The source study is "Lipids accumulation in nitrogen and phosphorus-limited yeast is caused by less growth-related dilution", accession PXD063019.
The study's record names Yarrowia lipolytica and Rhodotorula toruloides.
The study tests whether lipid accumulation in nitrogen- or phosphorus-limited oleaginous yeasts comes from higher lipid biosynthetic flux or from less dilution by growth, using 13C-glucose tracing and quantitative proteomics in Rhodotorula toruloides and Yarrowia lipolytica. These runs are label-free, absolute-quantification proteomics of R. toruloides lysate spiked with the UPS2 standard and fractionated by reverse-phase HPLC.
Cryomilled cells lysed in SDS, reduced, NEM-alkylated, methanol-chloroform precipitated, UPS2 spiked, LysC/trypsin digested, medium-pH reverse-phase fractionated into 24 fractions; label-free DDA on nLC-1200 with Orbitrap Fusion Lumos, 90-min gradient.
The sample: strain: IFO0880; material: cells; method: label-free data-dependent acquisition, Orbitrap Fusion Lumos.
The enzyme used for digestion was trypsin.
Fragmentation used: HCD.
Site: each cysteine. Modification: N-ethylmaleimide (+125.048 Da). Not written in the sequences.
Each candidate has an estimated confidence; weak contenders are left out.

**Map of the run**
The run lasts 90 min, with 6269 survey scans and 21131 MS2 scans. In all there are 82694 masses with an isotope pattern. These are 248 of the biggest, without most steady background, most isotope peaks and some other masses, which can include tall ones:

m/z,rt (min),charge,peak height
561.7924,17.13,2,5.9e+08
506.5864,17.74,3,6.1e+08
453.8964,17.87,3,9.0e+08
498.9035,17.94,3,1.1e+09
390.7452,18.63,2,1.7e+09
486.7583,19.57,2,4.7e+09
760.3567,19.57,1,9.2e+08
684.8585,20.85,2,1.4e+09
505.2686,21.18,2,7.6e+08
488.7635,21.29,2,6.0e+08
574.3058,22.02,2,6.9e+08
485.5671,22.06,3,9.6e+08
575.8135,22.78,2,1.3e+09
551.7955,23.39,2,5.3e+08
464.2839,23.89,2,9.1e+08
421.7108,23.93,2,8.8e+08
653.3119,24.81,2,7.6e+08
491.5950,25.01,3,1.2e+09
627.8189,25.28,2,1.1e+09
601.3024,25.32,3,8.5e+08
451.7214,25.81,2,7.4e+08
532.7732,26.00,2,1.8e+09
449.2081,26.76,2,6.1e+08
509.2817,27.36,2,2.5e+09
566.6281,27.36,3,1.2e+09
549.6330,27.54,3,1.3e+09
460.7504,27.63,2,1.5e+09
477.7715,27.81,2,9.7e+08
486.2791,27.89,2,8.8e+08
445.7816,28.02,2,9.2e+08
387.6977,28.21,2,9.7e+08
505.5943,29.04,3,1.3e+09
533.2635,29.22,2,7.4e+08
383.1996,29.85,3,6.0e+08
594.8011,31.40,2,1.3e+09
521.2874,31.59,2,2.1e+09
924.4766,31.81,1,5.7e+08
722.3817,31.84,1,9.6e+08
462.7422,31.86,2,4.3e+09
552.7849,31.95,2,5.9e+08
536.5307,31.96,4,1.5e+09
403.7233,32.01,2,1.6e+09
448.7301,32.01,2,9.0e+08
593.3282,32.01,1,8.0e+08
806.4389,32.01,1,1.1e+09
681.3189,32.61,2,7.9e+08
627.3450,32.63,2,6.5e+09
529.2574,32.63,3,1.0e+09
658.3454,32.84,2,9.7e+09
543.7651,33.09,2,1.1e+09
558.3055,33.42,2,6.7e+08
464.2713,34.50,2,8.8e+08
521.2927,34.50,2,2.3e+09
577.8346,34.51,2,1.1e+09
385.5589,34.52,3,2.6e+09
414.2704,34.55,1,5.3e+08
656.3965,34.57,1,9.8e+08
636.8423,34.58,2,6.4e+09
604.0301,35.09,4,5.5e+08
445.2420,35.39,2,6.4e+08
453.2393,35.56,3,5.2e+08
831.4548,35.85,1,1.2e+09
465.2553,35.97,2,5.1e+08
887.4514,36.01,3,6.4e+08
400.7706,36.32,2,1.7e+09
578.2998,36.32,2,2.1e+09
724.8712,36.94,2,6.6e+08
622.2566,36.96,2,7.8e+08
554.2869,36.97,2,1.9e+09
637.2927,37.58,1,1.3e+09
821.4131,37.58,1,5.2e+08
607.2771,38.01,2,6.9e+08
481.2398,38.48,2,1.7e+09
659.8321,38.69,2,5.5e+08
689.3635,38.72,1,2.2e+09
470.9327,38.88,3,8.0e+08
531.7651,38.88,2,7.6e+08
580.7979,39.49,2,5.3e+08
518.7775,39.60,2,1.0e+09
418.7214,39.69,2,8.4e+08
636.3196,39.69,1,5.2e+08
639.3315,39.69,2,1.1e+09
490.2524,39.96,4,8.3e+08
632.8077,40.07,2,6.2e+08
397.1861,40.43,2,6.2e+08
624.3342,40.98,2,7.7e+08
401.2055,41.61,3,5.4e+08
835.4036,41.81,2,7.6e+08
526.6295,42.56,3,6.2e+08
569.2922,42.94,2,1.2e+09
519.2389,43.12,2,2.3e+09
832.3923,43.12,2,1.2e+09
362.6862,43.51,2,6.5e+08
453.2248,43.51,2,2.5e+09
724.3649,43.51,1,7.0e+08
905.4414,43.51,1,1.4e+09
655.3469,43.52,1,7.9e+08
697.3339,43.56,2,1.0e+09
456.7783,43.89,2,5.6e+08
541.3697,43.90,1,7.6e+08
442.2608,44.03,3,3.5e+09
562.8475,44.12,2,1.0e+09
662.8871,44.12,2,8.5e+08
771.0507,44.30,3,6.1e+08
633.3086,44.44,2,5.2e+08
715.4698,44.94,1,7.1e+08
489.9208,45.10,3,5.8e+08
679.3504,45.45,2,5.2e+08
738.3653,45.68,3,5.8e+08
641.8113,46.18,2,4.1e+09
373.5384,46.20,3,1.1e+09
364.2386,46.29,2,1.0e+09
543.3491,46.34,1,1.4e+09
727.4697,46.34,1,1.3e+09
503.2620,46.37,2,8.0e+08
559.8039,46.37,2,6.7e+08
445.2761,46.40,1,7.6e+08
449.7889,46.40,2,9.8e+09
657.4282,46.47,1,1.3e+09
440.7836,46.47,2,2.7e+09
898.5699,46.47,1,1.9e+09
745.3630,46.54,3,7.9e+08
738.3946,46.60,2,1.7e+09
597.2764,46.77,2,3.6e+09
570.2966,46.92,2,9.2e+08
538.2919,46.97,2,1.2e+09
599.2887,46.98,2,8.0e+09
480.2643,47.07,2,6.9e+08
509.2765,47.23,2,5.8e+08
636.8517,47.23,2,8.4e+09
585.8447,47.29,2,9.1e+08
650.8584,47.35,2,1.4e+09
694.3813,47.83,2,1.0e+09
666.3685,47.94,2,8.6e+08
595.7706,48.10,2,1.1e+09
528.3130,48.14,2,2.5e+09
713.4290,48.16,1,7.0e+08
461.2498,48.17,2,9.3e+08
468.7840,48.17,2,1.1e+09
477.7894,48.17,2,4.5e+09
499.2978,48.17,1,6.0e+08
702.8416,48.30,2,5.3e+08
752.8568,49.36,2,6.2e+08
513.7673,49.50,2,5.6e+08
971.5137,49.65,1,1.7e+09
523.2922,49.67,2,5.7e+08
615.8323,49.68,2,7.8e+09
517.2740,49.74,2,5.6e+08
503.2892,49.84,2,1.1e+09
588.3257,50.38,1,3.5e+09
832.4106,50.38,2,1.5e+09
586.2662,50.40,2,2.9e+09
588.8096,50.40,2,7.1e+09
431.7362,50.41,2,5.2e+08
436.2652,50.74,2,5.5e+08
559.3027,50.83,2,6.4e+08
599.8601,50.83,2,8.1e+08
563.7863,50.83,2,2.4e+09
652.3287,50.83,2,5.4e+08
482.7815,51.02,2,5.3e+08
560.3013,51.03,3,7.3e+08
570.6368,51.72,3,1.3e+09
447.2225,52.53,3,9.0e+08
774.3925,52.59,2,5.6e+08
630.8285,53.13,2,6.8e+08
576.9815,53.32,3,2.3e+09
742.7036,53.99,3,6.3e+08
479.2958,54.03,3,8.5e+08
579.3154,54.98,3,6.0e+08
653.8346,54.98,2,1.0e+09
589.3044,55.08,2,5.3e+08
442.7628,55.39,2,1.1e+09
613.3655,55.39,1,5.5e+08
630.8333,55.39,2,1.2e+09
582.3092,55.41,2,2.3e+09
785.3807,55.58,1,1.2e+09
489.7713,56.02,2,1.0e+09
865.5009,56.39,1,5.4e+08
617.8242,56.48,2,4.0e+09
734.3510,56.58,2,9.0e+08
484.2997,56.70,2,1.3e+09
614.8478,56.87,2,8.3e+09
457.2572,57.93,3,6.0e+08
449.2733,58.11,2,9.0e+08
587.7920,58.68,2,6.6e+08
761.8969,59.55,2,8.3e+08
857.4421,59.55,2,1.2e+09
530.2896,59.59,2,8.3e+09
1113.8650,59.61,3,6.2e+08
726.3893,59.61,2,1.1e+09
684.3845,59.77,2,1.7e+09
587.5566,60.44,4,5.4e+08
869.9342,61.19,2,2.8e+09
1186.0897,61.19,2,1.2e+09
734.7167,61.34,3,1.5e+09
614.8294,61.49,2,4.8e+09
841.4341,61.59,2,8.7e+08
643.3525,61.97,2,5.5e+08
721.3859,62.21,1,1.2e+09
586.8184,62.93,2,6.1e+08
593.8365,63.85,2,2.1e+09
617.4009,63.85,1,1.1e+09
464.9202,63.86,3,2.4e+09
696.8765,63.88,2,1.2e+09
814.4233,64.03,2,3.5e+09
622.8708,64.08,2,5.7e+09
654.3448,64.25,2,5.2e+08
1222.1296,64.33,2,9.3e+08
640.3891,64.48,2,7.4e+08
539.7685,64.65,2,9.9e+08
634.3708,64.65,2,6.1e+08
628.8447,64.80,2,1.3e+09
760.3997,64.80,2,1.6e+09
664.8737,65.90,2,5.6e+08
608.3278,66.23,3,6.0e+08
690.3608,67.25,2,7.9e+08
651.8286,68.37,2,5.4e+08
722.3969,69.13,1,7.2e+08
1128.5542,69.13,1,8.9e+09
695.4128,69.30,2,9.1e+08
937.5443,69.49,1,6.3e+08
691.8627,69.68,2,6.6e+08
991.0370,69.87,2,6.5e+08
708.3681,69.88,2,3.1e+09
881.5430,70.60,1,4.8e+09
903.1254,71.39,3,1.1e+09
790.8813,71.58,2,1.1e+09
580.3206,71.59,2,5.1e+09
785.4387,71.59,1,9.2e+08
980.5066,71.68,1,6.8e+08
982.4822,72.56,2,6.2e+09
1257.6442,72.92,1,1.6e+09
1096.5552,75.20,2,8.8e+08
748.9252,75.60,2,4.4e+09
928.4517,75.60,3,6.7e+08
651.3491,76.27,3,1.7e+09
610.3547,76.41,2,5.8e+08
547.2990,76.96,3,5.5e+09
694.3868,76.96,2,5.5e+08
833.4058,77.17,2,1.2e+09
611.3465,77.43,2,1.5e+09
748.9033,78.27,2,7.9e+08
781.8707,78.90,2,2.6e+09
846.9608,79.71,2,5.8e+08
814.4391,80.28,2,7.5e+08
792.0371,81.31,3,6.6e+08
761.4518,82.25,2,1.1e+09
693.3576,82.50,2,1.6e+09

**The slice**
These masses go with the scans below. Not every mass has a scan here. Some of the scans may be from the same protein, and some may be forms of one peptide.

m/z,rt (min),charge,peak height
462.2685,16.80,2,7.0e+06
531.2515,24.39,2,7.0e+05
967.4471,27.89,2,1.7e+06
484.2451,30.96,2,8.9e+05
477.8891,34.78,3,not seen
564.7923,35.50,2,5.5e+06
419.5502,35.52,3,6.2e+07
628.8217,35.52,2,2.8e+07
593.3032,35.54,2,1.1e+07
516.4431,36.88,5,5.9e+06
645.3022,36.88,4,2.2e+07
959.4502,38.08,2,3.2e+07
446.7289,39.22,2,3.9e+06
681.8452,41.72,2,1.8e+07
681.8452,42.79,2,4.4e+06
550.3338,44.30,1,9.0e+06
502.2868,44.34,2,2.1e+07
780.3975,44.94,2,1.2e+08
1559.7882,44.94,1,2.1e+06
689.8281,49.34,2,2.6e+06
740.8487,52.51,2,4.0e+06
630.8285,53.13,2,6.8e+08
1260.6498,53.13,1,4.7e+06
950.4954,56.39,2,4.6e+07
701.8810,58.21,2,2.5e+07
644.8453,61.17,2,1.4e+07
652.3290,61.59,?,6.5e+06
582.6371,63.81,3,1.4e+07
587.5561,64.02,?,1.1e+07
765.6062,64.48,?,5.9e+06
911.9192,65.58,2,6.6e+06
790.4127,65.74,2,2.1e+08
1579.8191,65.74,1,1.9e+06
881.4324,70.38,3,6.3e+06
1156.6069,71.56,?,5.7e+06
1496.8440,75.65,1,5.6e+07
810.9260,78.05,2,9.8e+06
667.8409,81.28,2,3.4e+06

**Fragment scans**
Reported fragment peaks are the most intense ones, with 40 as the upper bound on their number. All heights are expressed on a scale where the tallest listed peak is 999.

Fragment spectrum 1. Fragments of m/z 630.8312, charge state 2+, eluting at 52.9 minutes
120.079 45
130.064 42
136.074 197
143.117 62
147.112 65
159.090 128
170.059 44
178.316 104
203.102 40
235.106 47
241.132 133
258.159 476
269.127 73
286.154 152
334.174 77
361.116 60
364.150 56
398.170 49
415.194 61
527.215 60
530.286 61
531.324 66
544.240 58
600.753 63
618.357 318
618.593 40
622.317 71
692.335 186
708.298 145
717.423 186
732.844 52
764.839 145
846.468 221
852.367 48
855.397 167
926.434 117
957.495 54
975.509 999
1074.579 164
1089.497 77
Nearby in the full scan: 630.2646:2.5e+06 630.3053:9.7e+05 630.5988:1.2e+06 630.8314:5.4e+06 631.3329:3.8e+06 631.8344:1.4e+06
Annotation:
159.090 → imm(W)
258.159 → a2
286.154 → b2
415.194 → b3
531.324 → y5
544.240 → b4
618.357 → y6
622.317 → precursor-NH3²⁺
717.423 → y7
846.468 → y8
957.495 → y9-H2O
975.509 → y9
1074.579 → y10
Shortlist: {"WVEEVSTIAAR": 0.99}

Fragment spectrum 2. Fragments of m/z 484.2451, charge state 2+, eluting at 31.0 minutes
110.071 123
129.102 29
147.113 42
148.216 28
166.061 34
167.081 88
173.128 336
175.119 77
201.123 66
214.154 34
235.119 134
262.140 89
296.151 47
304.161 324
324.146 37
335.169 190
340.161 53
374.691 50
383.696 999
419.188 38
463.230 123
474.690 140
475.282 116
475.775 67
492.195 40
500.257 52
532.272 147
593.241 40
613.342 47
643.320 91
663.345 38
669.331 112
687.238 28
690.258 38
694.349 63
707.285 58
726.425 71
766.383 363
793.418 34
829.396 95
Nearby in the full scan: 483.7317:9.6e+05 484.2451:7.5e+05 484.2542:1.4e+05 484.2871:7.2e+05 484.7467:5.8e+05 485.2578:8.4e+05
Annotation:
175.119 → y1
694.349 → y5
793.418 → y6
Shortlist: {"SSVNELYR": 0.65}

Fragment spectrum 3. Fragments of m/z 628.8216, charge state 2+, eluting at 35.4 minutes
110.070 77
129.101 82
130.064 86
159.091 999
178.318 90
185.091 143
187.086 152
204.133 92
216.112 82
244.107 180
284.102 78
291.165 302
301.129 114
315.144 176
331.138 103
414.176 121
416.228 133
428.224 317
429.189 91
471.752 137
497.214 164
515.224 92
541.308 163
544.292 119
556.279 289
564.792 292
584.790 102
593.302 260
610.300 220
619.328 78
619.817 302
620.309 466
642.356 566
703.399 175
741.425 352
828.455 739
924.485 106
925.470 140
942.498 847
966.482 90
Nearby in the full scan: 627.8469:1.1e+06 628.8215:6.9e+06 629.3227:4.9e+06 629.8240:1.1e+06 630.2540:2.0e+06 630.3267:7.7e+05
Annotation:
110.070 → imm(H)
129.101 → y1-H2O
159.091 → imm(W)
204.133 → y2
216.112 → internal-GW-CO
244.107 → internal-GW
291.165 → y3
301.129 → internal-WN
315.144 → b3
428.224 → y4
429.189 → b4
471.752 → y9²⁺
541.308 → y5
556.279 → y10-NH3²⁺
564.792 → y10²⁺
584.790 → y11-NH3²⁺
593.302 → y11²⁺
619.817 → precursor-H2O²⁺
620.309 → precursor-NH3²⁺
642.356 → y6
741.425 → y7
828.455 → y8
924.485 → y9-H2O
925.470 → y9-NH3
942.498 → y9
966.482 → b9
Shortlist: {"AGWNSVTLHSGK": 0.99}

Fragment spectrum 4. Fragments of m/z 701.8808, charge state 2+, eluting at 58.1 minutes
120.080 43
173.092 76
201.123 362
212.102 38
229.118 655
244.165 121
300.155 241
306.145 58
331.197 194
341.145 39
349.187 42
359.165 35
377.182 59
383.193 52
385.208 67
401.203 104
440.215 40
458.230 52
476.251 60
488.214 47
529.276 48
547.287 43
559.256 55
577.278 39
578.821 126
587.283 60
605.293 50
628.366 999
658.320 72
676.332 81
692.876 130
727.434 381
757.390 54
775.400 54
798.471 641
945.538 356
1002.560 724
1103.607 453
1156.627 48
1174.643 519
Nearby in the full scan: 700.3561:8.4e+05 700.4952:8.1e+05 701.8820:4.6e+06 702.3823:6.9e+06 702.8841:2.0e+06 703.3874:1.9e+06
Annotation:
120.080 → imm(F)
173.092 → internal-AT
201.123 → a2
229.118 → b2
244.165 → y2
300.155 → b3
306.145 → internal-TGF
331.197 → y3
377.182 → internal-ATGF
383.193 → b4-H2O
385.208 → internal-PTVS
401.203 → b4
440.215 → b5-H2O
578.821 → y12-H2O²⁺
587.283 → b6-H2O
605.293 → b6
628.366 → y6
658.320 → b7-H2O
676.332 → b7
692.876 → precursor-H2O²⁺
727.434 → y7
757.390 → b8-H2O
775.400 → b8
798.471 → y8
945.538 → y9
1002.560 → y10
1103.607 → y11
1156.627 → y12-H2O
1174.643 → y12
Shortlist: {"VEATGFAVPTVSPK": 0.99}

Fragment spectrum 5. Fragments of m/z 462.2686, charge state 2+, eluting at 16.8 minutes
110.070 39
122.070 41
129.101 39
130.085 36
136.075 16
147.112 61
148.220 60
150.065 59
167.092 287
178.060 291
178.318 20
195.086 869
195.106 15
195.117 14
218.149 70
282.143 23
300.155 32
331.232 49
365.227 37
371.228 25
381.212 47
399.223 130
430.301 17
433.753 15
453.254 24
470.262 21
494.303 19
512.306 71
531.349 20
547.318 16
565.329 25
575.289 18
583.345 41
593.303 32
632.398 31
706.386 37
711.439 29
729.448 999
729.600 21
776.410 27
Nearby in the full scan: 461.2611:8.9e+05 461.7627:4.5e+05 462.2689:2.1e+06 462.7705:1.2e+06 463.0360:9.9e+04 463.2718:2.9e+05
Annotation:
110.070 → imm(H)
129.101 → y1-H2O
130.085 → y1-NH3
147.112 → y1
167.092 → a2
195.086 → b2
218.149 → y2
282.143 → internal-PTT-H2O
300.155 → internal-PTT
331.232 → y3
365.227 → y7²⁺
399.223 → internal-PTTV
430.301 → y4
433.753 → y8²⁺
512.306 → internal-PTTVI
531.349 → y5
575.289 → b6-H2O
583.345 → internal-PTTVIA
593.303 → b6
632.398 → y6
706.386 → b7
711.439 → y7-H2O
729.448 → y7
Shortlist: {"GHPTTVIAK": 0.99}

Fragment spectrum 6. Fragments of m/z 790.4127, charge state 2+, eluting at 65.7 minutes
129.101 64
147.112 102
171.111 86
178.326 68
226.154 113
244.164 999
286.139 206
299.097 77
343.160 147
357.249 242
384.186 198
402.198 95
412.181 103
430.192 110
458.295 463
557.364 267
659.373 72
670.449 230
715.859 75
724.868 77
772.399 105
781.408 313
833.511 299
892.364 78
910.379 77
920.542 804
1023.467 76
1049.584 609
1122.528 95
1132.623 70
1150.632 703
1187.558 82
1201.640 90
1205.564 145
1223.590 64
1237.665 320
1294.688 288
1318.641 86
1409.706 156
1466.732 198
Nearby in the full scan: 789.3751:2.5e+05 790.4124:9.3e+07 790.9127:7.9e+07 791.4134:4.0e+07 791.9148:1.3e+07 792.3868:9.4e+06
Annotation:
129.101 → y1-H2O
147.112 → y1
171.111 → b2
226.154 → y2-H2O
244.164 → y2
286.139 → b3
343.160 → b4
357.249 → y3
402.198 → a5
412.181 → b5-H2O
430.192 → b5
458.295 → y4
557.364 → y5
670.449 → y6
724.868 → y14-H2O²⁺
781.408 → precursor-H2O²⁺
833.511 → y7
892.364 → b9-H2O
910.379 → b9
920.542 → y8
1023.467 → b10
1049.584 → y9
1122.528 → b11
1132.623 → y10-H2O
1150.632 → y10
1205.564 → b12-H2O
1237.665 → y11
1294.688 → y12
1318.641 → b13-H2O
1409.706 → y13
1466.732 → y14
Shortlist: {"LGDGSTESYLVTLPK": 0.99}

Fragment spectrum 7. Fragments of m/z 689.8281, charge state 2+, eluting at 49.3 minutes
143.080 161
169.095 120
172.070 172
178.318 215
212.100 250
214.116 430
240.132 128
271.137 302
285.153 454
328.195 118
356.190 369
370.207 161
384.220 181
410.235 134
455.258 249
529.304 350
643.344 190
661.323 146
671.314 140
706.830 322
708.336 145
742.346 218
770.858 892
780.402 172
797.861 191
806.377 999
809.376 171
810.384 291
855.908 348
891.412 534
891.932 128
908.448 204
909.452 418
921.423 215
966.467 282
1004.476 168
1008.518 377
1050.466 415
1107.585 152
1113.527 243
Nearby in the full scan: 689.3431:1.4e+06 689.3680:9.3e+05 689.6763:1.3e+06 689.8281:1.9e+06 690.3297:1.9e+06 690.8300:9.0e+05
Annotation:
212.100 → b3-H2O
921.423 → y9
1050.466 → y10
Shortlist: {"ASAVEDMTAIGEGK": 0.60}

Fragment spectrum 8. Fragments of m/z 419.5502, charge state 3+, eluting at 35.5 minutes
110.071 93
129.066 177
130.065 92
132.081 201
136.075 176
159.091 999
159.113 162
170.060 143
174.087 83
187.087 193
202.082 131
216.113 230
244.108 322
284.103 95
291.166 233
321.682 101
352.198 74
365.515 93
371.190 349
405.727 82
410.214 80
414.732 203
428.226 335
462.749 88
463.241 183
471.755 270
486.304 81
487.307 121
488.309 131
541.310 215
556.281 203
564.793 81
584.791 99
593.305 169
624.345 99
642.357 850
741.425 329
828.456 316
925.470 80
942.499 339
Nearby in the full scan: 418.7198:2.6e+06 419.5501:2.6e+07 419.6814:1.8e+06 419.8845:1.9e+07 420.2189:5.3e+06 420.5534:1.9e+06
The same neutral mass as scan 3, at another charge and at about the same time. Shared peaks include scan 3's y5, y6, y7, y8, y9, y9²⁺, y10²⁺ and y11²⁺.
Annotation:
110.071 → imm(H)
129.066 → b2
159.091 → imm(W)
174.087 → internal-NS-CO
202.082 → internal-NS
216.113 → internal-GW-CO
244.108 → internal-GW
291.166 → y3
321.682 → y6²⁺
352.198 → internal-TLH
405.727 → y8-H2O²⁺
410.214 → y4-H2O
414.732 → y8²⁺
428.226 → y4
462.749 → y9-H2O²⁺
463.241 → y9-NH3²⁺
471.755 → y9²⁺
541.310 → y5
556.281 → y10-NH3²⁺
564.793 → y10²⁺
584.791 → y11-NH3²⁺
593.305 → y11²⁺
624.345 → y6-H2O
642.357 → y6
741.425 → y7
828.456 → y8
925.470 → y9-NH3
942.499 → y9
Shortlist: {"AGWNSVTLHSGK": 0.99}

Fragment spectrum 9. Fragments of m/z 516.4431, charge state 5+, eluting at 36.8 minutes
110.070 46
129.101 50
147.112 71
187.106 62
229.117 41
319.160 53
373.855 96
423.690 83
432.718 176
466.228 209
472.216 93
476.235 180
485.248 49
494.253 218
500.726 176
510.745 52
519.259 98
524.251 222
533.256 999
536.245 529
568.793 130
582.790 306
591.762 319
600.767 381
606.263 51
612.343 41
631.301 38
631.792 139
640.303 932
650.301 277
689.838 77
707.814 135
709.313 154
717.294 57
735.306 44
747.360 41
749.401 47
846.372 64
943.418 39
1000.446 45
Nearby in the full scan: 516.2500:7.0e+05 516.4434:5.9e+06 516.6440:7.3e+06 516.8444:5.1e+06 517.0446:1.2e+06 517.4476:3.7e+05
Annotation:
110.070 → imm(H)
129.101 → y1-H2O
147.112 → y1
229.117 → internal-VE
319.160 → y3
423.690 → y8²⁺
432.718 → b7²⁺
466.228 → y4
472.216 → y9²⁺
476.235 → b8²⁺
500.726 → y10²⁺
524.251 → b9-H2O²⁺
533.256 → b9²⁺
536.245 → y11²⁺
582.790 → b10²⁺
591.762 → y12-H2O²⁺
600.767 → y12²⁺
612.343 → b5
631.301 → b11-H2O²⁺
631.792 → b11-NH3²⁺
640.303 → b11²⁺
650.301 → y13²⁺
689.838 → b12²⁺
707.814 → y14²⁺
709.313 → y7
749.401 → b6
846.372 → y8
943.418 → y9
1000.446 → y10
Shortlist: {"IRVENHDSNVDVEAGPHGADFGDK": 0.99}

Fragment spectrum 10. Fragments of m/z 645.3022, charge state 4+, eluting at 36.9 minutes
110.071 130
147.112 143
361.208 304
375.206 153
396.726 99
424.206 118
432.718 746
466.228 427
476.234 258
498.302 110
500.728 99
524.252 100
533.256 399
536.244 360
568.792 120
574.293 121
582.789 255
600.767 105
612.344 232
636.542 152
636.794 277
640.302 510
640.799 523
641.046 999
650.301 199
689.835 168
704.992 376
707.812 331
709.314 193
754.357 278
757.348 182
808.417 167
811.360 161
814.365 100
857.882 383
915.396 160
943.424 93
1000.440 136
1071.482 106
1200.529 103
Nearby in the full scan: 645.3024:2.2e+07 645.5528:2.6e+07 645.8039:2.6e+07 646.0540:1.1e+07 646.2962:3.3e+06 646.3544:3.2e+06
Same neutral mass as scan 9, at another charge and at about the same time. The peaks in common include scan 9's y7, y9, y10, y10²⁺, y11²⁺, y12²⁺, y13²⁺ and y14²⁺.
Annotation:
110.071 → imm(H)
147.112 → y1
375.206 → b6²⁺
424.206 → b7-NH3²⁺
432.718 → b7²⁺
466.228 → y4
476.234 → b8²⁺
498.302 → b4
500.728 → y10²⁺
524.252 → b9-H2O²⁺
533.256 → b9²⁺
536.244 → y11²⁺
582.789 → b10²⁺
600.767 → y12²⁺
612.344 → b5
640.302 → b11²⁺
640.799 → precursor-H2O⁴⁺
641.046 → precursor-NH3⁴⁺
650.301 → y13²⁺
689.835 → b12²⁺
704.992 → b20³⁺
707.812 → y14²⁺
709.314 → y7
754.357 → b13²⁺
757.348 → y15²⁺
811.360 → b23³⁺
814.365 → y16²⁺
857.882 → y17²⁺
915.396 → y18²⁺
943.424 → y9
1000.440 → y10
1071.482 → y11
1200.529 → y12
Shortlist: {"IRVENHDSNVDVEAGPHGADFGDK": 0.99}

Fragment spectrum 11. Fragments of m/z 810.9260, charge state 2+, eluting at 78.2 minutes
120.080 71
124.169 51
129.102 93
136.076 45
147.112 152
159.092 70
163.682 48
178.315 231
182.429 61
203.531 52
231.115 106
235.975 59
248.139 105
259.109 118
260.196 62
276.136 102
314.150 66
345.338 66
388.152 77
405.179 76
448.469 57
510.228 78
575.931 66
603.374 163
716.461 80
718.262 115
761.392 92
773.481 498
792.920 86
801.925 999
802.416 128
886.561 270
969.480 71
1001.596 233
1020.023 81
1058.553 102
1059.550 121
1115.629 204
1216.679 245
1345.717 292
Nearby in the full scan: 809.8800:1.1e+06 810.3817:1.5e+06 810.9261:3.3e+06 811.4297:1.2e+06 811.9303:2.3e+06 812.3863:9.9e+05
Annotation:
120.080 → imm(F)
129.102 → y1-H2O
147.112 → y1
248.139 → a2
259.109 → b2-NH3
260.196 → y2
276.136 → b2
388.152 → b3-NH3
405.179 → b3
603.374 → y5
716.461 → y6
718.262 → b6-NH3
773.481 → y7
801.925 → precursor-H2O²⁺
802.416 → precursor-NH3²⁺
886.561 → y8
1001.596 → y9
1115.629 → y10
1216.679 → y11
1345.717 → y12
Shortlist: {"QFETNDIGITELIK": 0.99}

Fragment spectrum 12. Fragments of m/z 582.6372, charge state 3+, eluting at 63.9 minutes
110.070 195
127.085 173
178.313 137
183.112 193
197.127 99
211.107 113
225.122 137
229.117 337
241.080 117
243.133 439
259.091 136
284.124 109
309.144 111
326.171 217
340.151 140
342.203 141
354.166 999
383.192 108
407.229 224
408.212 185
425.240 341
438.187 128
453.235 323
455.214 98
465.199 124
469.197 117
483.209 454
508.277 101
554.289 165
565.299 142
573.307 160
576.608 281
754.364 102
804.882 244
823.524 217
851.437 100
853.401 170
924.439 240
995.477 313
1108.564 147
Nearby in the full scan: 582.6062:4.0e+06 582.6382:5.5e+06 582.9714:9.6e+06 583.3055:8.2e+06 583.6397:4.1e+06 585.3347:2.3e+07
Annotation:
110.070 → imm(H)
127.085 → a2
853.401 → y6
924.439 → y7
995.477 → y8
1108.564 → y9
Shortlist: {"GPGEALLLAANCQHVK": 0.90}

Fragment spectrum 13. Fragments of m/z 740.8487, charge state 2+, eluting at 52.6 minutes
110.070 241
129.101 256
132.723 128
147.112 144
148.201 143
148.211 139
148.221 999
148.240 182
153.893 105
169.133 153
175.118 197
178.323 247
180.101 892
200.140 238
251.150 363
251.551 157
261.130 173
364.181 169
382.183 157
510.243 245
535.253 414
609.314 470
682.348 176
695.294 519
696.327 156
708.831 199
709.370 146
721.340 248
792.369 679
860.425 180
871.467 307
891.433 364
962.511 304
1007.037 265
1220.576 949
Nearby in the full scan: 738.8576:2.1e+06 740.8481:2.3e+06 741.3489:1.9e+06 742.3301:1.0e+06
Annotation:
129.101 → y1-H2O
147.112 → y1
261.130 → b2
535.253 → y4
721.340 → y5
792.369 → y6
891.433 → y7
1220.576 → y11
Shortlist: {"IM[Oxidation]GSNAVAWMQEK": 0.50, "LM[Oxidation]GSNAVAWMQEK": 0.50}

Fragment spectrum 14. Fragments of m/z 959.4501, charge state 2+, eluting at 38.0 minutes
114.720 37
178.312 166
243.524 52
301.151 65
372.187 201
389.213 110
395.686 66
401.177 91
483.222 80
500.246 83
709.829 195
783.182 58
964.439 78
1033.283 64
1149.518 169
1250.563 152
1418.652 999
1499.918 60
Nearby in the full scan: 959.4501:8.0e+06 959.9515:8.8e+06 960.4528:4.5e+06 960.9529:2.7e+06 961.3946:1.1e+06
Annotation:
301.151 → b3
372.187 → b4
401.177 → internal-SNAQ
483.222 → b5-NH3
500.246 → b5
709.829 → y16²⁺
964.439 → y10
1149.518 → y13
1250.563 → y14
1418.652 → y16
Shortlist: {"VSNAQPATGGAMDIDGTAGGK": 0.90}

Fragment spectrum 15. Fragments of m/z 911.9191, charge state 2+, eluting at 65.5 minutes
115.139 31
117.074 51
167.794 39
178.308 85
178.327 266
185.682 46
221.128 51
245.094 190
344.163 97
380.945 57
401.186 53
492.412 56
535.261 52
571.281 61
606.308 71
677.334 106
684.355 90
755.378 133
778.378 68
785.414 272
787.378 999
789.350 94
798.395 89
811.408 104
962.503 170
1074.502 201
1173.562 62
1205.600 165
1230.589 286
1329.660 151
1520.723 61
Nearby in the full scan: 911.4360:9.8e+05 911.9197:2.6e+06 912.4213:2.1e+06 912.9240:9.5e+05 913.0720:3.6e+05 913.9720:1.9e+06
Annotation:
535.261 → y4
677.334 → y6
962.503 → y9
1205.600 → y11
Shortlist: {"SSQGEEGWSVVAASSWR": 0.90}

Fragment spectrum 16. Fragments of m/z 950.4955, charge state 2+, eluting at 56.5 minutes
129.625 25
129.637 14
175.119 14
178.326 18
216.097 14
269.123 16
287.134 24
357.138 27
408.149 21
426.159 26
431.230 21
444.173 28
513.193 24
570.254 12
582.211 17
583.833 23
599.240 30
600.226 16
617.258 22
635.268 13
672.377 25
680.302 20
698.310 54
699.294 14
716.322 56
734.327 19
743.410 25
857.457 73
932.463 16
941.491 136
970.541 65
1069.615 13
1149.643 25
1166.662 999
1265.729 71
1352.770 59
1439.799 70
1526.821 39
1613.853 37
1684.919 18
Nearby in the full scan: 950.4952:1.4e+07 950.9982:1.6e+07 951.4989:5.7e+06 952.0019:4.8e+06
Annotation:
175.119 → y1
216.097 → b2
269.123 → b3-H2O
287.134 → b3
357.138 → b4-NH3
431.230 → y4
444.173 → b5-NH3
583.833 → y11²⁺
617.258 → b7-H2O
635.268 → b7
672.377 → y6
716.322 → b8-H2O
734.327 → b8
743.410 → y7
857.457 → y8
941.491 → precursor-H2O²⁺
970.541 → y9
1069.615 → y10
1149.643 → y11-NH3
1166.662 → y11
1265.729 → y12
1352.770 → y13
1439.799 → y14
1526.821 → y15
1613.853 → y16
1684.919 → y17
Shortlist: {"QSASSSSVPVLNAQLNAAR": 0.99}

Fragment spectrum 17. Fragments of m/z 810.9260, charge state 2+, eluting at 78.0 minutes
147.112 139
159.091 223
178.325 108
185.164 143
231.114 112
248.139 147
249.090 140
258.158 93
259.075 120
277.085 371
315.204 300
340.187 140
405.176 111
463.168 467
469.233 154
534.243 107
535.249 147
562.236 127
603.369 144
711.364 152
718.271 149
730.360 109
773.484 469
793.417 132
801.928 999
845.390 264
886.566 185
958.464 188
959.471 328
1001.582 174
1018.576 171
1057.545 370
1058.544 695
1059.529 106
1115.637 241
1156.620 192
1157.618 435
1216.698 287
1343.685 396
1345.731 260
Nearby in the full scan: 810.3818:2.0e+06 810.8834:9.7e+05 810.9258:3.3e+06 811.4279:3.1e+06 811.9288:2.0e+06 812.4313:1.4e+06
Same precursor as scan 11 and at about the same time. The peaks in common include scan 11's y1, y5, y7, y8, y9, y10, y11 and y12.
Annotation:
147.112 → y1
248.139 → a2
405.176 → b3
603.369 → y5
718.271 → b6-NH3
773.484 → y7
801.928 → precursor-H2O²⁺
886.566 → y8
1001.582 → y9
1115.637 → y10
1216.698 → y11
1345.731 → y12
Shortlist: {"QFETNDIGITELIK": 0.99}

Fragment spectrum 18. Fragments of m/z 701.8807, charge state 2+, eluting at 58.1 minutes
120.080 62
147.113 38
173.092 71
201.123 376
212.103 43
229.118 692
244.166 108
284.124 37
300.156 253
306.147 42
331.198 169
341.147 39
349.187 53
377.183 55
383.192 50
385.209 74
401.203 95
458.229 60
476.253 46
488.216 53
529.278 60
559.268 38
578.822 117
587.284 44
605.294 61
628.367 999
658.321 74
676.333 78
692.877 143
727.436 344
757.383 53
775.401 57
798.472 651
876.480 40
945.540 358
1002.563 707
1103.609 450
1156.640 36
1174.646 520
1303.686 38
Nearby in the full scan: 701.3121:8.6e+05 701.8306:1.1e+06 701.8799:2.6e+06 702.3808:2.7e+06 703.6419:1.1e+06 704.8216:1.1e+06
The same precursor as scan 4 and at about the same time. The peaks in common include scan 4's y3, y6, y7, y8, y9, y10, y11 and y12.
Annotation:
120.080 → imm(F)
147.113 → y1
173.092 → internal-AT
201.123 → a2
229.118 → b2
244.166 → y2
300.156 → b3
306.147 → internal-TGF
331.198 → y3
377.183 → internal-ATGF
383.192 → b4-H2O
385.209 → internal-PTVS
401.203 → b4
458.229 → b5
578.822 → y12-H2O²⁺
587.284 → b6-H2O
605.294 → b6
628.367 → y6
658.321 → b7-H2O
676.333 → b7
692.877 → precursor-H2O²⁺
727.436 → y7
757.383 → b8-H2O
775.401 → b8
798.472 → y8
945.540 → y9
1002.563 → y10
1103.609 → y11
1156.640 → y12-H2O
1174.646 → y12
1303.686 → y13
Shortlist: {"VEATGFAVPTVSPK": 0.99}

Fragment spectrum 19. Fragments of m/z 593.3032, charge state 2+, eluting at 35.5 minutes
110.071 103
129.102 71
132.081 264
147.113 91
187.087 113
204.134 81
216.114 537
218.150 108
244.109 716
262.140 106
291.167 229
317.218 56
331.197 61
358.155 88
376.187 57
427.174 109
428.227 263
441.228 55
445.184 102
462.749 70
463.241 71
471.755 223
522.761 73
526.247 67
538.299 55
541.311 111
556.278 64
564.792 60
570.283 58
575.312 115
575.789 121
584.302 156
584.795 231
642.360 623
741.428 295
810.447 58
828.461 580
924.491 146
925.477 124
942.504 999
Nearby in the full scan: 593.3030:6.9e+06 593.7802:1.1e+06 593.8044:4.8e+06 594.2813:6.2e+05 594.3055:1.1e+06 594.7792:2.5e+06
Against scan 3, the neutral mass is about 71.04 Da lighter. The two peak together, so the shorter may have broken off the longer in the ion source. Shared peaks include that scan's y4, y5, y6, y7, y8, y9, y9²⁺ and y10²⁺. Moved by the same mass: that scan's b3 to 244.109 (b2 here), b4 to 358.155 (b3 here).
Annotation:
110.071 → imm(H)
129.102 → y1-H2O
147.113 → y1
204.134 → y2
216.114 → a2
244.109 → b2
291.167 → y3
358.155 → b3
427.174 → b4-H2O
428.227 → y4
445.184 → b4
462.749 → y9-H2O²⁺
463.241 → y9-NH3²⁺
471.755 → y9²⁺
526.247 → b5-H2O
541.311 → y5
556.278 → y10-NH3²⁺
564.792 → y10²⁺
584.302 → precursor-H2O²⁺
584.795 → precursor-NH3²⁺
642.360 → y6
741.428 → y7
810.447 → y8-H2O
828.461 → y8
924.491 → y9-H2O
925.477 → y9-NH3
942.504 → y9
Shortlist: {"GWNSVTLHSGK": 0.99}

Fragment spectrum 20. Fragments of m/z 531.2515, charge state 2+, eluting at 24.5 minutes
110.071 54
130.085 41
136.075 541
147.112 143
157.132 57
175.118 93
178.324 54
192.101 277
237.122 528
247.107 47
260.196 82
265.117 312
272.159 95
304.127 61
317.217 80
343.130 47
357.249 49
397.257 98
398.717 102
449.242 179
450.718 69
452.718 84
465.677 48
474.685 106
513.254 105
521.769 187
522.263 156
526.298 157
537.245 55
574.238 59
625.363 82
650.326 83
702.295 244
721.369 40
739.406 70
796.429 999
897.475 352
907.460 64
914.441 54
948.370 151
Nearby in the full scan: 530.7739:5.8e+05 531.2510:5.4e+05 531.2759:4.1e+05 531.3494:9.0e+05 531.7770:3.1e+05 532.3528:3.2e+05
Annotation: none made
Shortlist: no peptide assigned

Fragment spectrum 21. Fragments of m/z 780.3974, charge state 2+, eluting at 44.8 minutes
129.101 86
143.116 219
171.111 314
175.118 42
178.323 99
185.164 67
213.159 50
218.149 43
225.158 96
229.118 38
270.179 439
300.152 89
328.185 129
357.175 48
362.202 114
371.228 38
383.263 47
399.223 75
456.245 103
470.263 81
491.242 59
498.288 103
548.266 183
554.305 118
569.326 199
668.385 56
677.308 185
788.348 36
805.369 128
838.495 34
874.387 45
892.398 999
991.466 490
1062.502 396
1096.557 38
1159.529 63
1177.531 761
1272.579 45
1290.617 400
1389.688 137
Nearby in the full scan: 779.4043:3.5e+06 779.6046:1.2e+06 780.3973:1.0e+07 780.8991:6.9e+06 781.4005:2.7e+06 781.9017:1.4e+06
Annotation:
129.101 → y1-H2O
143.116 → a2
171.111 → b2
185.164 → internal-VL-CO
213.159 → internal-VL
218.149 → y2
229.118 → internal-LD
270.179 → b3
300.152 → internal-LDA
328.185 → internal-VLD
362.202 → y4
383.263 → b4
399.223 → internal-VLDA
491.242 → y5
498.288 → b5
548.266 → y6
569.326 → b6
668.385 → b7
677.308 → y7
788.348 → y8-NH3
805.369 → y8
874.387 → y9-H2O
892.398 → y9
991.466 → y10
1062.502 → y11
1159.529 → y12-H2O
1177.531 → y12
1290.617 → y13
1389.688 → y14
Shortlist: {"AVVLDAVSQEGEGSAK": 0.99}

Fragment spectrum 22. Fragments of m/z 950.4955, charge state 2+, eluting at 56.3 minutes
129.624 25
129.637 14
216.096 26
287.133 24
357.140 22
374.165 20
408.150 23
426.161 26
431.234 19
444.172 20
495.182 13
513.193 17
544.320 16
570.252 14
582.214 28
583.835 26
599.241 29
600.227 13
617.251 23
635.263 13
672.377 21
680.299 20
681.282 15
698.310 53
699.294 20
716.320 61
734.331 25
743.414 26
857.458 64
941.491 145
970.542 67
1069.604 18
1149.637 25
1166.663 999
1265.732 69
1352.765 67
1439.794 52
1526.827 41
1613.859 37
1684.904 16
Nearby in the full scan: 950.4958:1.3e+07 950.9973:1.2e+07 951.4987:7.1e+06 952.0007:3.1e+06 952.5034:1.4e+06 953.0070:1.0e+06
Same precursor as scan 16 and at about the same time. Recurring here: that scan's y11, y11²⁺, y12, y13, y14, y15, y16 and y17.
Annotation:
216.096 → b2
287.133 → b3
357.140 → b4-NH3
374.165 → b4
431.234 → y4
444.172 → b5-NH3
544.320 → y5
583.835 → y11²⁺
617.251 → b7-H2O
635.263 → b7
672.377 → y6
716.320 → b8-H2O
734.331 → b8
743.414 → y7
857.458 → y8
941.491 → precursor-H2O²⁺
970.542 → y9
1069.604 → y10
1149.637 → y11-NH3
1166.663 → y11
1265.732 → y12
1352.765 → y13
1439.794 → y14
1526.827 → y15
1613.859 → y16
1684.904 → y17
Shortlist: {"QSASSSSVPVLNAQLNAAR": 0.99}

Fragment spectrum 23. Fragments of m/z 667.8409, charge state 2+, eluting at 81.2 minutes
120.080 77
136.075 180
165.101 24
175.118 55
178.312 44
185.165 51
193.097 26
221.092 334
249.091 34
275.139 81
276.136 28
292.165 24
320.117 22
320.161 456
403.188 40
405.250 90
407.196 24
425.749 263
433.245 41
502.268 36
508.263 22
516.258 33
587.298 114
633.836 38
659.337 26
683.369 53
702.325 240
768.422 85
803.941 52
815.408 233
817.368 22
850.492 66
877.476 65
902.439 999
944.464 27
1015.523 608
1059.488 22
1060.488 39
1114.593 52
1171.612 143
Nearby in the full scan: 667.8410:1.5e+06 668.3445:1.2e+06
Annotation:
136.075 → imm(Y)
175.118 → y1
193.097 → a2
221.092 → b2
292.165 → a3
320.161 → b3
405.250 → a4
433.245 → b4
502.268 → b5-H2O
508.263 → y8²⁺
516.258 → y3
587.298 → y4
702.325 → y5
815.408 → y6
902.439 → y7
1015.523 → y8
1114.593 → y9
1171.612 → y10
Shortlist: {"YGVISIDALCR": 0.99}

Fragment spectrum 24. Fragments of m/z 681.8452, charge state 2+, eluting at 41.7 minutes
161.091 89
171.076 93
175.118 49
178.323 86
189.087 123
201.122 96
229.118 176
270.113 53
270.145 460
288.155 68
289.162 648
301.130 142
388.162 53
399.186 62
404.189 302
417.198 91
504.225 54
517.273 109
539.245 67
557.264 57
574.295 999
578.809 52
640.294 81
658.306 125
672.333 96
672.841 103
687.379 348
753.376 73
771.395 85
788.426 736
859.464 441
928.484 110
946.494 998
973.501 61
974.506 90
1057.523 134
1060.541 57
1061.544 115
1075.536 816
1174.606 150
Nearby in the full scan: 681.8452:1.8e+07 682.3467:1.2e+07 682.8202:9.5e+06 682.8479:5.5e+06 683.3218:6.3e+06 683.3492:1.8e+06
Annotation:
161.091 → a2
171.076 → b2-H2O
175.118 → y1
189.087 → b2
201.122 → internal-TV
229.118 → internal-VE
270.145 → b3-H2O
288.155 → b3
289.162 → y2
399.186 → b4-H2O
404.189 → y3
417.198 → b4
504.225 → b5
517.273 → y4
574.295 → y5
658.306 → b7-H2O
672.841 → precursor-H2O²⁺
687.379 → y6
771.395 → b8-H2O
788.426 → y7
859.464 → y8
928.484 → y9-H2O
946.494 → y9
1057.523 → y10-H2O
1075.536 → y10
1174.606 → y11
Shortlist: {"STVESATIGIDNR": 0.99}

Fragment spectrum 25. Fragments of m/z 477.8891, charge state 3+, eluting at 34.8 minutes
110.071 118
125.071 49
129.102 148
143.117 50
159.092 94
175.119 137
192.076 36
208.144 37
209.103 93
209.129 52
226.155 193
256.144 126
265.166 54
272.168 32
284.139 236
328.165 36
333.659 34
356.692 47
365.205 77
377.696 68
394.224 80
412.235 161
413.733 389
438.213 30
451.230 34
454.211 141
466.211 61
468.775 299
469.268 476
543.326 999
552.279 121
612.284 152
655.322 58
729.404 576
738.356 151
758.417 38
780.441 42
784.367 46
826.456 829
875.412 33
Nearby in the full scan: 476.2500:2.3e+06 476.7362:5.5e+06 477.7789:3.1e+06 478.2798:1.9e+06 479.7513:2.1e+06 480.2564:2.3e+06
Annotation:
110.071 → imm(H)
159.092 → imm(W)
175.119 → y1
209.103 → b2
438.213 → y6²⁺
451.230 → y3
454.211 → y10³⁺
552.279 → y4
612.284 → y9²⁺
738.356 → y5
875.412 → y6
Shortlist: {"AHGQYHWTFER": 0.90}
Another precursor seems to contribute: KPWPSIAR (2+), giving b2 226.155, b3 412.235, y5 543.326, y6 729.404, b7 780.441, y7 826.456

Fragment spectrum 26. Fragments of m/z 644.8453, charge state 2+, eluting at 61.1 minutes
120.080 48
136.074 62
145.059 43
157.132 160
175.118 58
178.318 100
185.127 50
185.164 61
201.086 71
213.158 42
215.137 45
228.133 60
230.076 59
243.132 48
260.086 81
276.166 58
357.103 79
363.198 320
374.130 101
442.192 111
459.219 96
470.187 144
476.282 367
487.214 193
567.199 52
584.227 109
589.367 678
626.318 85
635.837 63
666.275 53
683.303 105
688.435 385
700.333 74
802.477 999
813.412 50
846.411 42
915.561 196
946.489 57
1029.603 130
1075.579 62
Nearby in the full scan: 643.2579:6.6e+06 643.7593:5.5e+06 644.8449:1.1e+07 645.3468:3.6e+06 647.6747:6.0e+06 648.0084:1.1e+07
Annotation:
145.059 → b2
175.118 → y1
185.164 → internal-VL-CO
213.158 → internal-VL
228.133 → internal-NL
230.076 → internal-DN
260.086 → b3
276.166 → y2
357.103 → b4-NH3
363.198 → y3
374.130 → b4
459.219 → a5
470.187 → b5-NH3
476.282 → y4
487.214 → b5
584.227 → b6-NH3
589.367 → y5
635.837 → precursor-H2O²⁺
683.303 → b7-NH3
688.435 → y6
802.477 → y7
813.412 → b8
915.561 → y8
1029.603 → y9
Shortlist: {"SGDNLNVLLSTR": 0.99}

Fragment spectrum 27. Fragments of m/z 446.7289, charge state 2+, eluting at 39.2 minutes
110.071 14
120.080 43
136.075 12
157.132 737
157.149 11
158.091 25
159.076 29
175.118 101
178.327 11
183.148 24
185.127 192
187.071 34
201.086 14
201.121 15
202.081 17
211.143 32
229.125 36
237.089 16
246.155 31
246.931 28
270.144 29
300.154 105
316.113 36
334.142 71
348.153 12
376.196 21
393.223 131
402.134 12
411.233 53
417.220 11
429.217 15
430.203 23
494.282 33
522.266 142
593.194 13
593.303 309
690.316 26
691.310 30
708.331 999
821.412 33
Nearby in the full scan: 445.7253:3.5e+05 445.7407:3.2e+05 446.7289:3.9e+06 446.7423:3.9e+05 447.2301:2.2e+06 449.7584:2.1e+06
Annotation:
120.080 → imm(F)
157.132 → a2
158.091 → y1-NH3
159.076 → internal-DA-CO
175.118 → y1
185.127 → b2
187.071 → internal-DA
201.086 → internal-AE
246.155 → y2
300.154 → b3
316.113 → internal-DAE
348.153 → internal-AEF
376.196 → y3-NH3
393.223 → y3
522.266 → y4
593.303 → y5
690.316 → y6-H2O
691.310 → y6-NH3
708.331 → y6
821.412 → y7
Shortlist: {"ALDAEFAR": 0.99}

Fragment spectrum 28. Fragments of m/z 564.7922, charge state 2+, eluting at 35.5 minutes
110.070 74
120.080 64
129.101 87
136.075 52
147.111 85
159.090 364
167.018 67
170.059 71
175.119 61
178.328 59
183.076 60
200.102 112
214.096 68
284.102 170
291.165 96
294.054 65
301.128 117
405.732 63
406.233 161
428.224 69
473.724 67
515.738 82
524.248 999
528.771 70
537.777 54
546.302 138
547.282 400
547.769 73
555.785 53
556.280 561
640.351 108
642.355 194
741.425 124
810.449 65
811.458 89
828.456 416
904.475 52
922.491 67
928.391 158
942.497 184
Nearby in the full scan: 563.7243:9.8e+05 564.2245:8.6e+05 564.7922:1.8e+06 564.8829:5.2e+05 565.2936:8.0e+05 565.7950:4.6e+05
Relative to scan 19, this peptide measures about 57.02 Da lighter. Shared peaks include scan 19's y1, y3, y4, y6, y7, y8 and y9. Shifted by that mass: scan 19's b3 to 301.128 (b2 here).
Annotation:
110.070 → imm(H)
129.101 → y1-H2O
147.111 → y1
159.090 → imm(W)
284.102 → b2-NH3
291.165 → y3
301.128 → b2
428.224 → y4
555.785 → precursor-H2O²⁺
556.280 → precursor-NH3²⁺
642.355 → y6
741.425 → y7
810.449 → y8-H2O
828.456 → y8
942.497 → y9
Shortlist: {"WNSVTLHSGK": 0.99}

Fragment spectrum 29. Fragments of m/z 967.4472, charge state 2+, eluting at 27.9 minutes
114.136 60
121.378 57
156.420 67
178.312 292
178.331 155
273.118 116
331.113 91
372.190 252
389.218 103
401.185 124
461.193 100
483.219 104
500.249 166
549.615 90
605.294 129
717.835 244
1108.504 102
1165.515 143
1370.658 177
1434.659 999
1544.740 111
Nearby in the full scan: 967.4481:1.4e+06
Relative to scan 14, this peptide measures about 15.99 Da heavier. Shared peaks include that scan's b4 and b5. Moved by the same mass, divided by the ion's charge: scan 14's y13 to 1165.515, y16 to 1434.659, y16²⁺ to 717.835.
Annotation:
273.118 → internal-SNA
372.190 → b4
483.219 → b5-NH3
500.249 → b5
605.294 → y7
717.835 → y16²⁺
1108.504 → y12
1165.515 → y13
1370.658 → y16-CH4SO
1434.659 → y16
Shortlist: {"VSNAQPATGGAM[Oxidation]DIDGTAGGK": 0.90}

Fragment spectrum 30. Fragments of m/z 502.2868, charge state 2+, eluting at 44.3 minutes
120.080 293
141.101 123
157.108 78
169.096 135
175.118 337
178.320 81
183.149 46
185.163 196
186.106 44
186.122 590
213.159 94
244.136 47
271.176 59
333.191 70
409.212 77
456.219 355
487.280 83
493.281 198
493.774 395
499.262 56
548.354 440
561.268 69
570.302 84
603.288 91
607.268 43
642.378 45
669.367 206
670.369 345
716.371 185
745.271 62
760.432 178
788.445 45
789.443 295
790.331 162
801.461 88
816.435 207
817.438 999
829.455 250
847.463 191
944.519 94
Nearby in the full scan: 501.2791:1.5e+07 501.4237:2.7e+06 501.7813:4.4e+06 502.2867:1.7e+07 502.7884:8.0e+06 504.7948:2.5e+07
Annotation:
120.080 → imm(F)
157.108 → y1-H2O
175.118 → y1
244.136 → b2
271.176 → y2-NH3
456.219 → b4
493.281 → precursor-H2O²⁺
493.774 → precursor-NH3²⁺
548.354 → y4
603.288 → b5
716.371 → b6
760.432 → y6
801.461 → a7
829.455 → b7
847.463 → y7
Shortlist: {"RSPDFLLR": 0.99}

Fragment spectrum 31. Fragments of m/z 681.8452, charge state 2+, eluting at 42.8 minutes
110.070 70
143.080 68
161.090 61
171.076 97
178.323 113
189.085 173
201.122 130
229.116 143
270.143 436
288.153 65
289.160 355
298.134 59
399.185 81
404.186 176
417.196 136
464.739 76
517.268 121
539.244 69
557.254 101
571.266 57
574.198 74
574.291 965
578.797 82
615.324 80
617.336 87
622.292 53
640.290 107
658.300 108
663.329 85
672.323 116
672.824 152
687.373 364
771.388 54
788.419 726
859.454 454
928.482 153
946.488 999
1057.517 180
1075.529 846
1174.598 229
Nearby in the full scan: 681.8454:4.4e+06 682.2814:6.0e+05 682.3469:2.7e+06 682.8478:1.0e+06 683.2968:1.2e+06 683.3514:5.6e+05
The same precursor as scan 24. The peaks in common include that scan's y4, y5, y6, y7, y8, y9, y10 and y11.
Annotation:
161.090 → a2
171.076 → b2-H2O
189.085 → b2
201.122 → internal-TV
229.116 → internal-VE
270.143 → b3-H2O
288.153 → b3
289.160 → y2
399.185 → b4-H2O
404.186 → y3
417.196 → b4
464.739 → y9-H2O²⁺
517.268 → y4
557.254 → b6-H2O
574.291 → y5
578.797 → y11-H2O²⁺
658.300 → b7-H2O
687.373 → y6
771.388 → b8-H2O
788.419 → y7
859.454 → y8
928.482 → y9-H2O
946.488 → y9
1057.517 → y10-H2O
1075.529 → y10
1174.598 → y11
Shortlist: {"STVESATIGIDNR": 0.99}

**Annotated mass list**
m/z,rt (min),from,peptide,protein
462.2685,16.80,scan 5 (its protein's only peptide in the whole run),GHPTTVIAK,60S ribosomal protein L36 (A0A061B474) (rests on one peptide)
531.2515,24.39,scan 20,unassigned,-
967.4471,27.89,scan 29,VSNAQPATGGAM[Oxidation]DIDGTAGGK,RNA helicase (A0A0K3C877)
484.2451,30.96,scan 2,SSVNELYR (uncertain),"Nucleolar protein 58 (A0A2T0AJG6), if the peptide is right"
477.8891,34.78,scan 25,AHGQYHWTFER,Succinate dehydrogenase [ubiquinone] cytochrome b small subunit (A0A2S9ZVK4)
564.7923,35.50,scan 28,WNSVTLHSGK,RNA helicase (A0A0K3C877)
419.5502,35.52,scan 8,AGWNSVTLHSGK,RNA helicase (A0A0K3C877)
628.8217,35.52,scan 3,AGWNSVTLHSGK,RNA helicase (A0A0K3C877)
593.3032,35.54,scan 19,GWNSVTLHSGK,RNA helicase (A0A0K3C877)
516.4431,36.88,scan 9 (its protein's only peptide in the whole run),IRVENHDSNVDVEAGPHGADFGDK,Mannosyl-oligosaccharide glucosidase (A0A0K3CJP7) (rests on one peptide)
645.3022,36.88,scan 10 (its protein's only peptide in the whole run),IRVENHDSNVDVEAGPHGADFGDK,Mannosyl-oligosaccharide glucosidase (A0A0K3CJP7) (rests on one peptide)
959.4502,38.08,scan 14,VSNAQPATGGAMDIDGTAGGK,RNA helicase (A0A0K3C877)
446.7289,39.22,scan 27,ALDAEFAR,amidase (A0A0K3CAG8)
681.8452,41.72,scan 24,STVESATIGIDNR,Nucleolar protein 58 (A0A2T0AJG6)
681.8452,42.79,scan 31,STVESATIGIDNR,Nucleolar protein 58 (A0A2T0AJG6)
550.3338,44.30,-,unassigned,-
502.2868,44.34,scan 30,RSPDFLLR,RHTO0S06e08746g1_1 (A0A061AXU5)
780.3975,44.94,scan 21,AVVLDAVSQEGEGSAK,BY PROTMAP: gi|472583685|gb|EMS21309.1| glutamyl-trna synthetase [Rhodosporidium toruloides NP11] gi|647403271|emb|CDR49413.1| RHTO0S26e01222g1_1 [Rhodosporidium toruloides] (A0A0K3C9V1)
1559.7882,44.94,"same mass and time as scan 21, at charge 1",AVVLDAVSQEGEGSAK,BY PROTMAP: gi|472583685|gb|EMS21309.1| glutamyl-trna synthetase [Rhodosporidium toruloides NP11] gi|647403271|emb|CDR49413.1| RHTO0S26e01222g1_1 [Rhodosporidium toruloides] (A0A0K3C9V1)
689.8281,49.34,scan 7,ASAVEDMTAIGEGK (uncertain),"Nucleolar protein 58 (A0A2T0AJG6), if the peptide is right"
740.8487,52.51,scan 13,IM[Oxidation]GSNAVAWMQEK (I or L uncertain),"Phosphatidate cytidylyltransferase, mitochondrial (A0A0K3CN70)"
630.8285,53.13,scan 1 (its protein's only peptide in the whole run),WVEEVSTIAAR,BY PROTMAP: gi|472584991|gb|EMS22566.1| acyl-CoA thioesteraes 11 [Rhodosporidium toruloides NP11] gi|647400872|emb|CDR46707.1| RHTO0S13e00452g1_1 [Rhodosporidium toruloides] (A0A0K3C8A7) (rests on one peptide)
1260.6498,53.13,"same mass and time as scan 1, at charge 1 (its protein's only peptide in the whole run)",WVEEVSTIAAR,BY PROTMAP: gi|472584991|gb|EMS22566.1| acyl-CoA thioesteraes 11 [Rhodosporidium toruloides NP11] gi|647400872|emb|CDR46707.1| RHTO0S13e00452g1_1 [Rhodosporidium toruloides] (A0A0K3C8A7) (rests on one peptide)
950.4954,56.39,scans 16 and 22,QSASSSSVPVLNAQLNAAR,RNA helicase (A0A0K3C877)
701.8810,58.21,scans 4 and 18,VEATGFAVPTVSPK,amidase (A0A0K3CAG8)
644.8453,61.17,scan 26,SGDNLNVLLSTR,RHTO0S06e08746g1_1 (A0A061AXU5)
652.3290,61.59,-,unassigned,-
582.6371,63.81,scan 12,GPGEALLLAANCQHVK,BY PROTMAP: gi|472583685|gb|EMS21309.1| glutamyl-trna synthetase [Rhodosporidium toruloides NP11] gi|647403271|emb|CDR49413.1| RHTO0S26e01222g1_1 [Rhodosporidium toruloides] (A0A0K3C9V1)
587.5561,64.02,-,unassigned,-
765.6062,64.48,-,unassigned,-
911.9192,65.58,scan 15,SSQGEEGWSVVAASSWR,acylaminoacyl-peptidase (A0A0K3CPB2)
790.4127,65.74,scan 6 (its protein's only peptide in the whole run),LGDGSTESYLVTLPK,BY PROTMAP: gi|647401991|emb|CDR48298.1| RHTO0S17e00672g1_1 [Rhodosporidium toruloides] (A0A0K3CT76) (rests on one peptide)
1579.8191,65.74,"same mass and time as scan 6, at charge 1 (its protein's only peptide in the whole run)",LGDGSTESYLVTLPK,BY PROTMAP: gi|647401991|emb|CDR48298.1| RHTO0S17e00672g1_1 [Rhodosporidium toruloides] (A0A0K3CT76) (rests on one peptide)
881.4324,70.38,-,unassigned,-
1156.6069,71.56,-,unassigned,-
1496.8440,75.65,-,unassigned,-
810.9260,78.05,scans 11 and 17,QFETNDIGITELIK,Succinate dehydrogenase [ubiquinone] cytochrome b small subunit (A0A2S9ZVK4)
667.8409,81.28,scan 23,YGVISIDALCR,"Phosphatidate cytidylyltransferase, mitochondrial (A0A0K3CN70)"

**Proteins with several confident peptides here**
- Scans 3, 8, 14, 16, 19, 22, 28 and 29: 5 peptides of RNA helicase (FGENESH: predicted gene_1.663, A0A0K3C877). These scans cover residues 214-234, 312-330 and 772-783 of its 903 residues.
- Scans 4, 18 and 27: 2 peptides of amidase (FGENESH: predicted gene_2.565, A0A0K3CAG8). These scans cover residues 23-36 and 110-117 of its 550 residues.
- Scans 11, 17 and 25: 2 peptides of Succinate dehydrogenase [ubiquinone] cytochrome b small subunit (AAT19DRAFT_11802, A0A2S9ZVK4). These scans cover residues 99-109 and 184-197 of its 207 residues.
- Scans 12 and 21: 2 peptides of BY PROTMAP: gi|472583685|gb|EMS21309.1| glutamyl-trna synthetase [Rhodosporidium toruloides NP11] gi|647403271|emb|CDR49413.1| RHTO0S26e01222g1_1 [Rhodosporidium toruloides] (FGENESH: predicted gene_4.176, A0A0K3C9V1). These scans cover residues 82-97 and 255-270 of its 270 residues.
- Scans 13 and 23: 2 peptides of Phosphatidate cytidylyltransferase, mitochondrial (FGENESH: predicted gene_15.221, A0A0K3CN70). These scans cover residues 212-224 and 245-255 of its 524 residues.
- Scans 26 and 30: 2 peptides of RHTO0S06e08746g1_1 (RHTO0S_06e08746g, A0A061AXU5). These scans cover residues 78-89 and 253-260 of its 300 residues.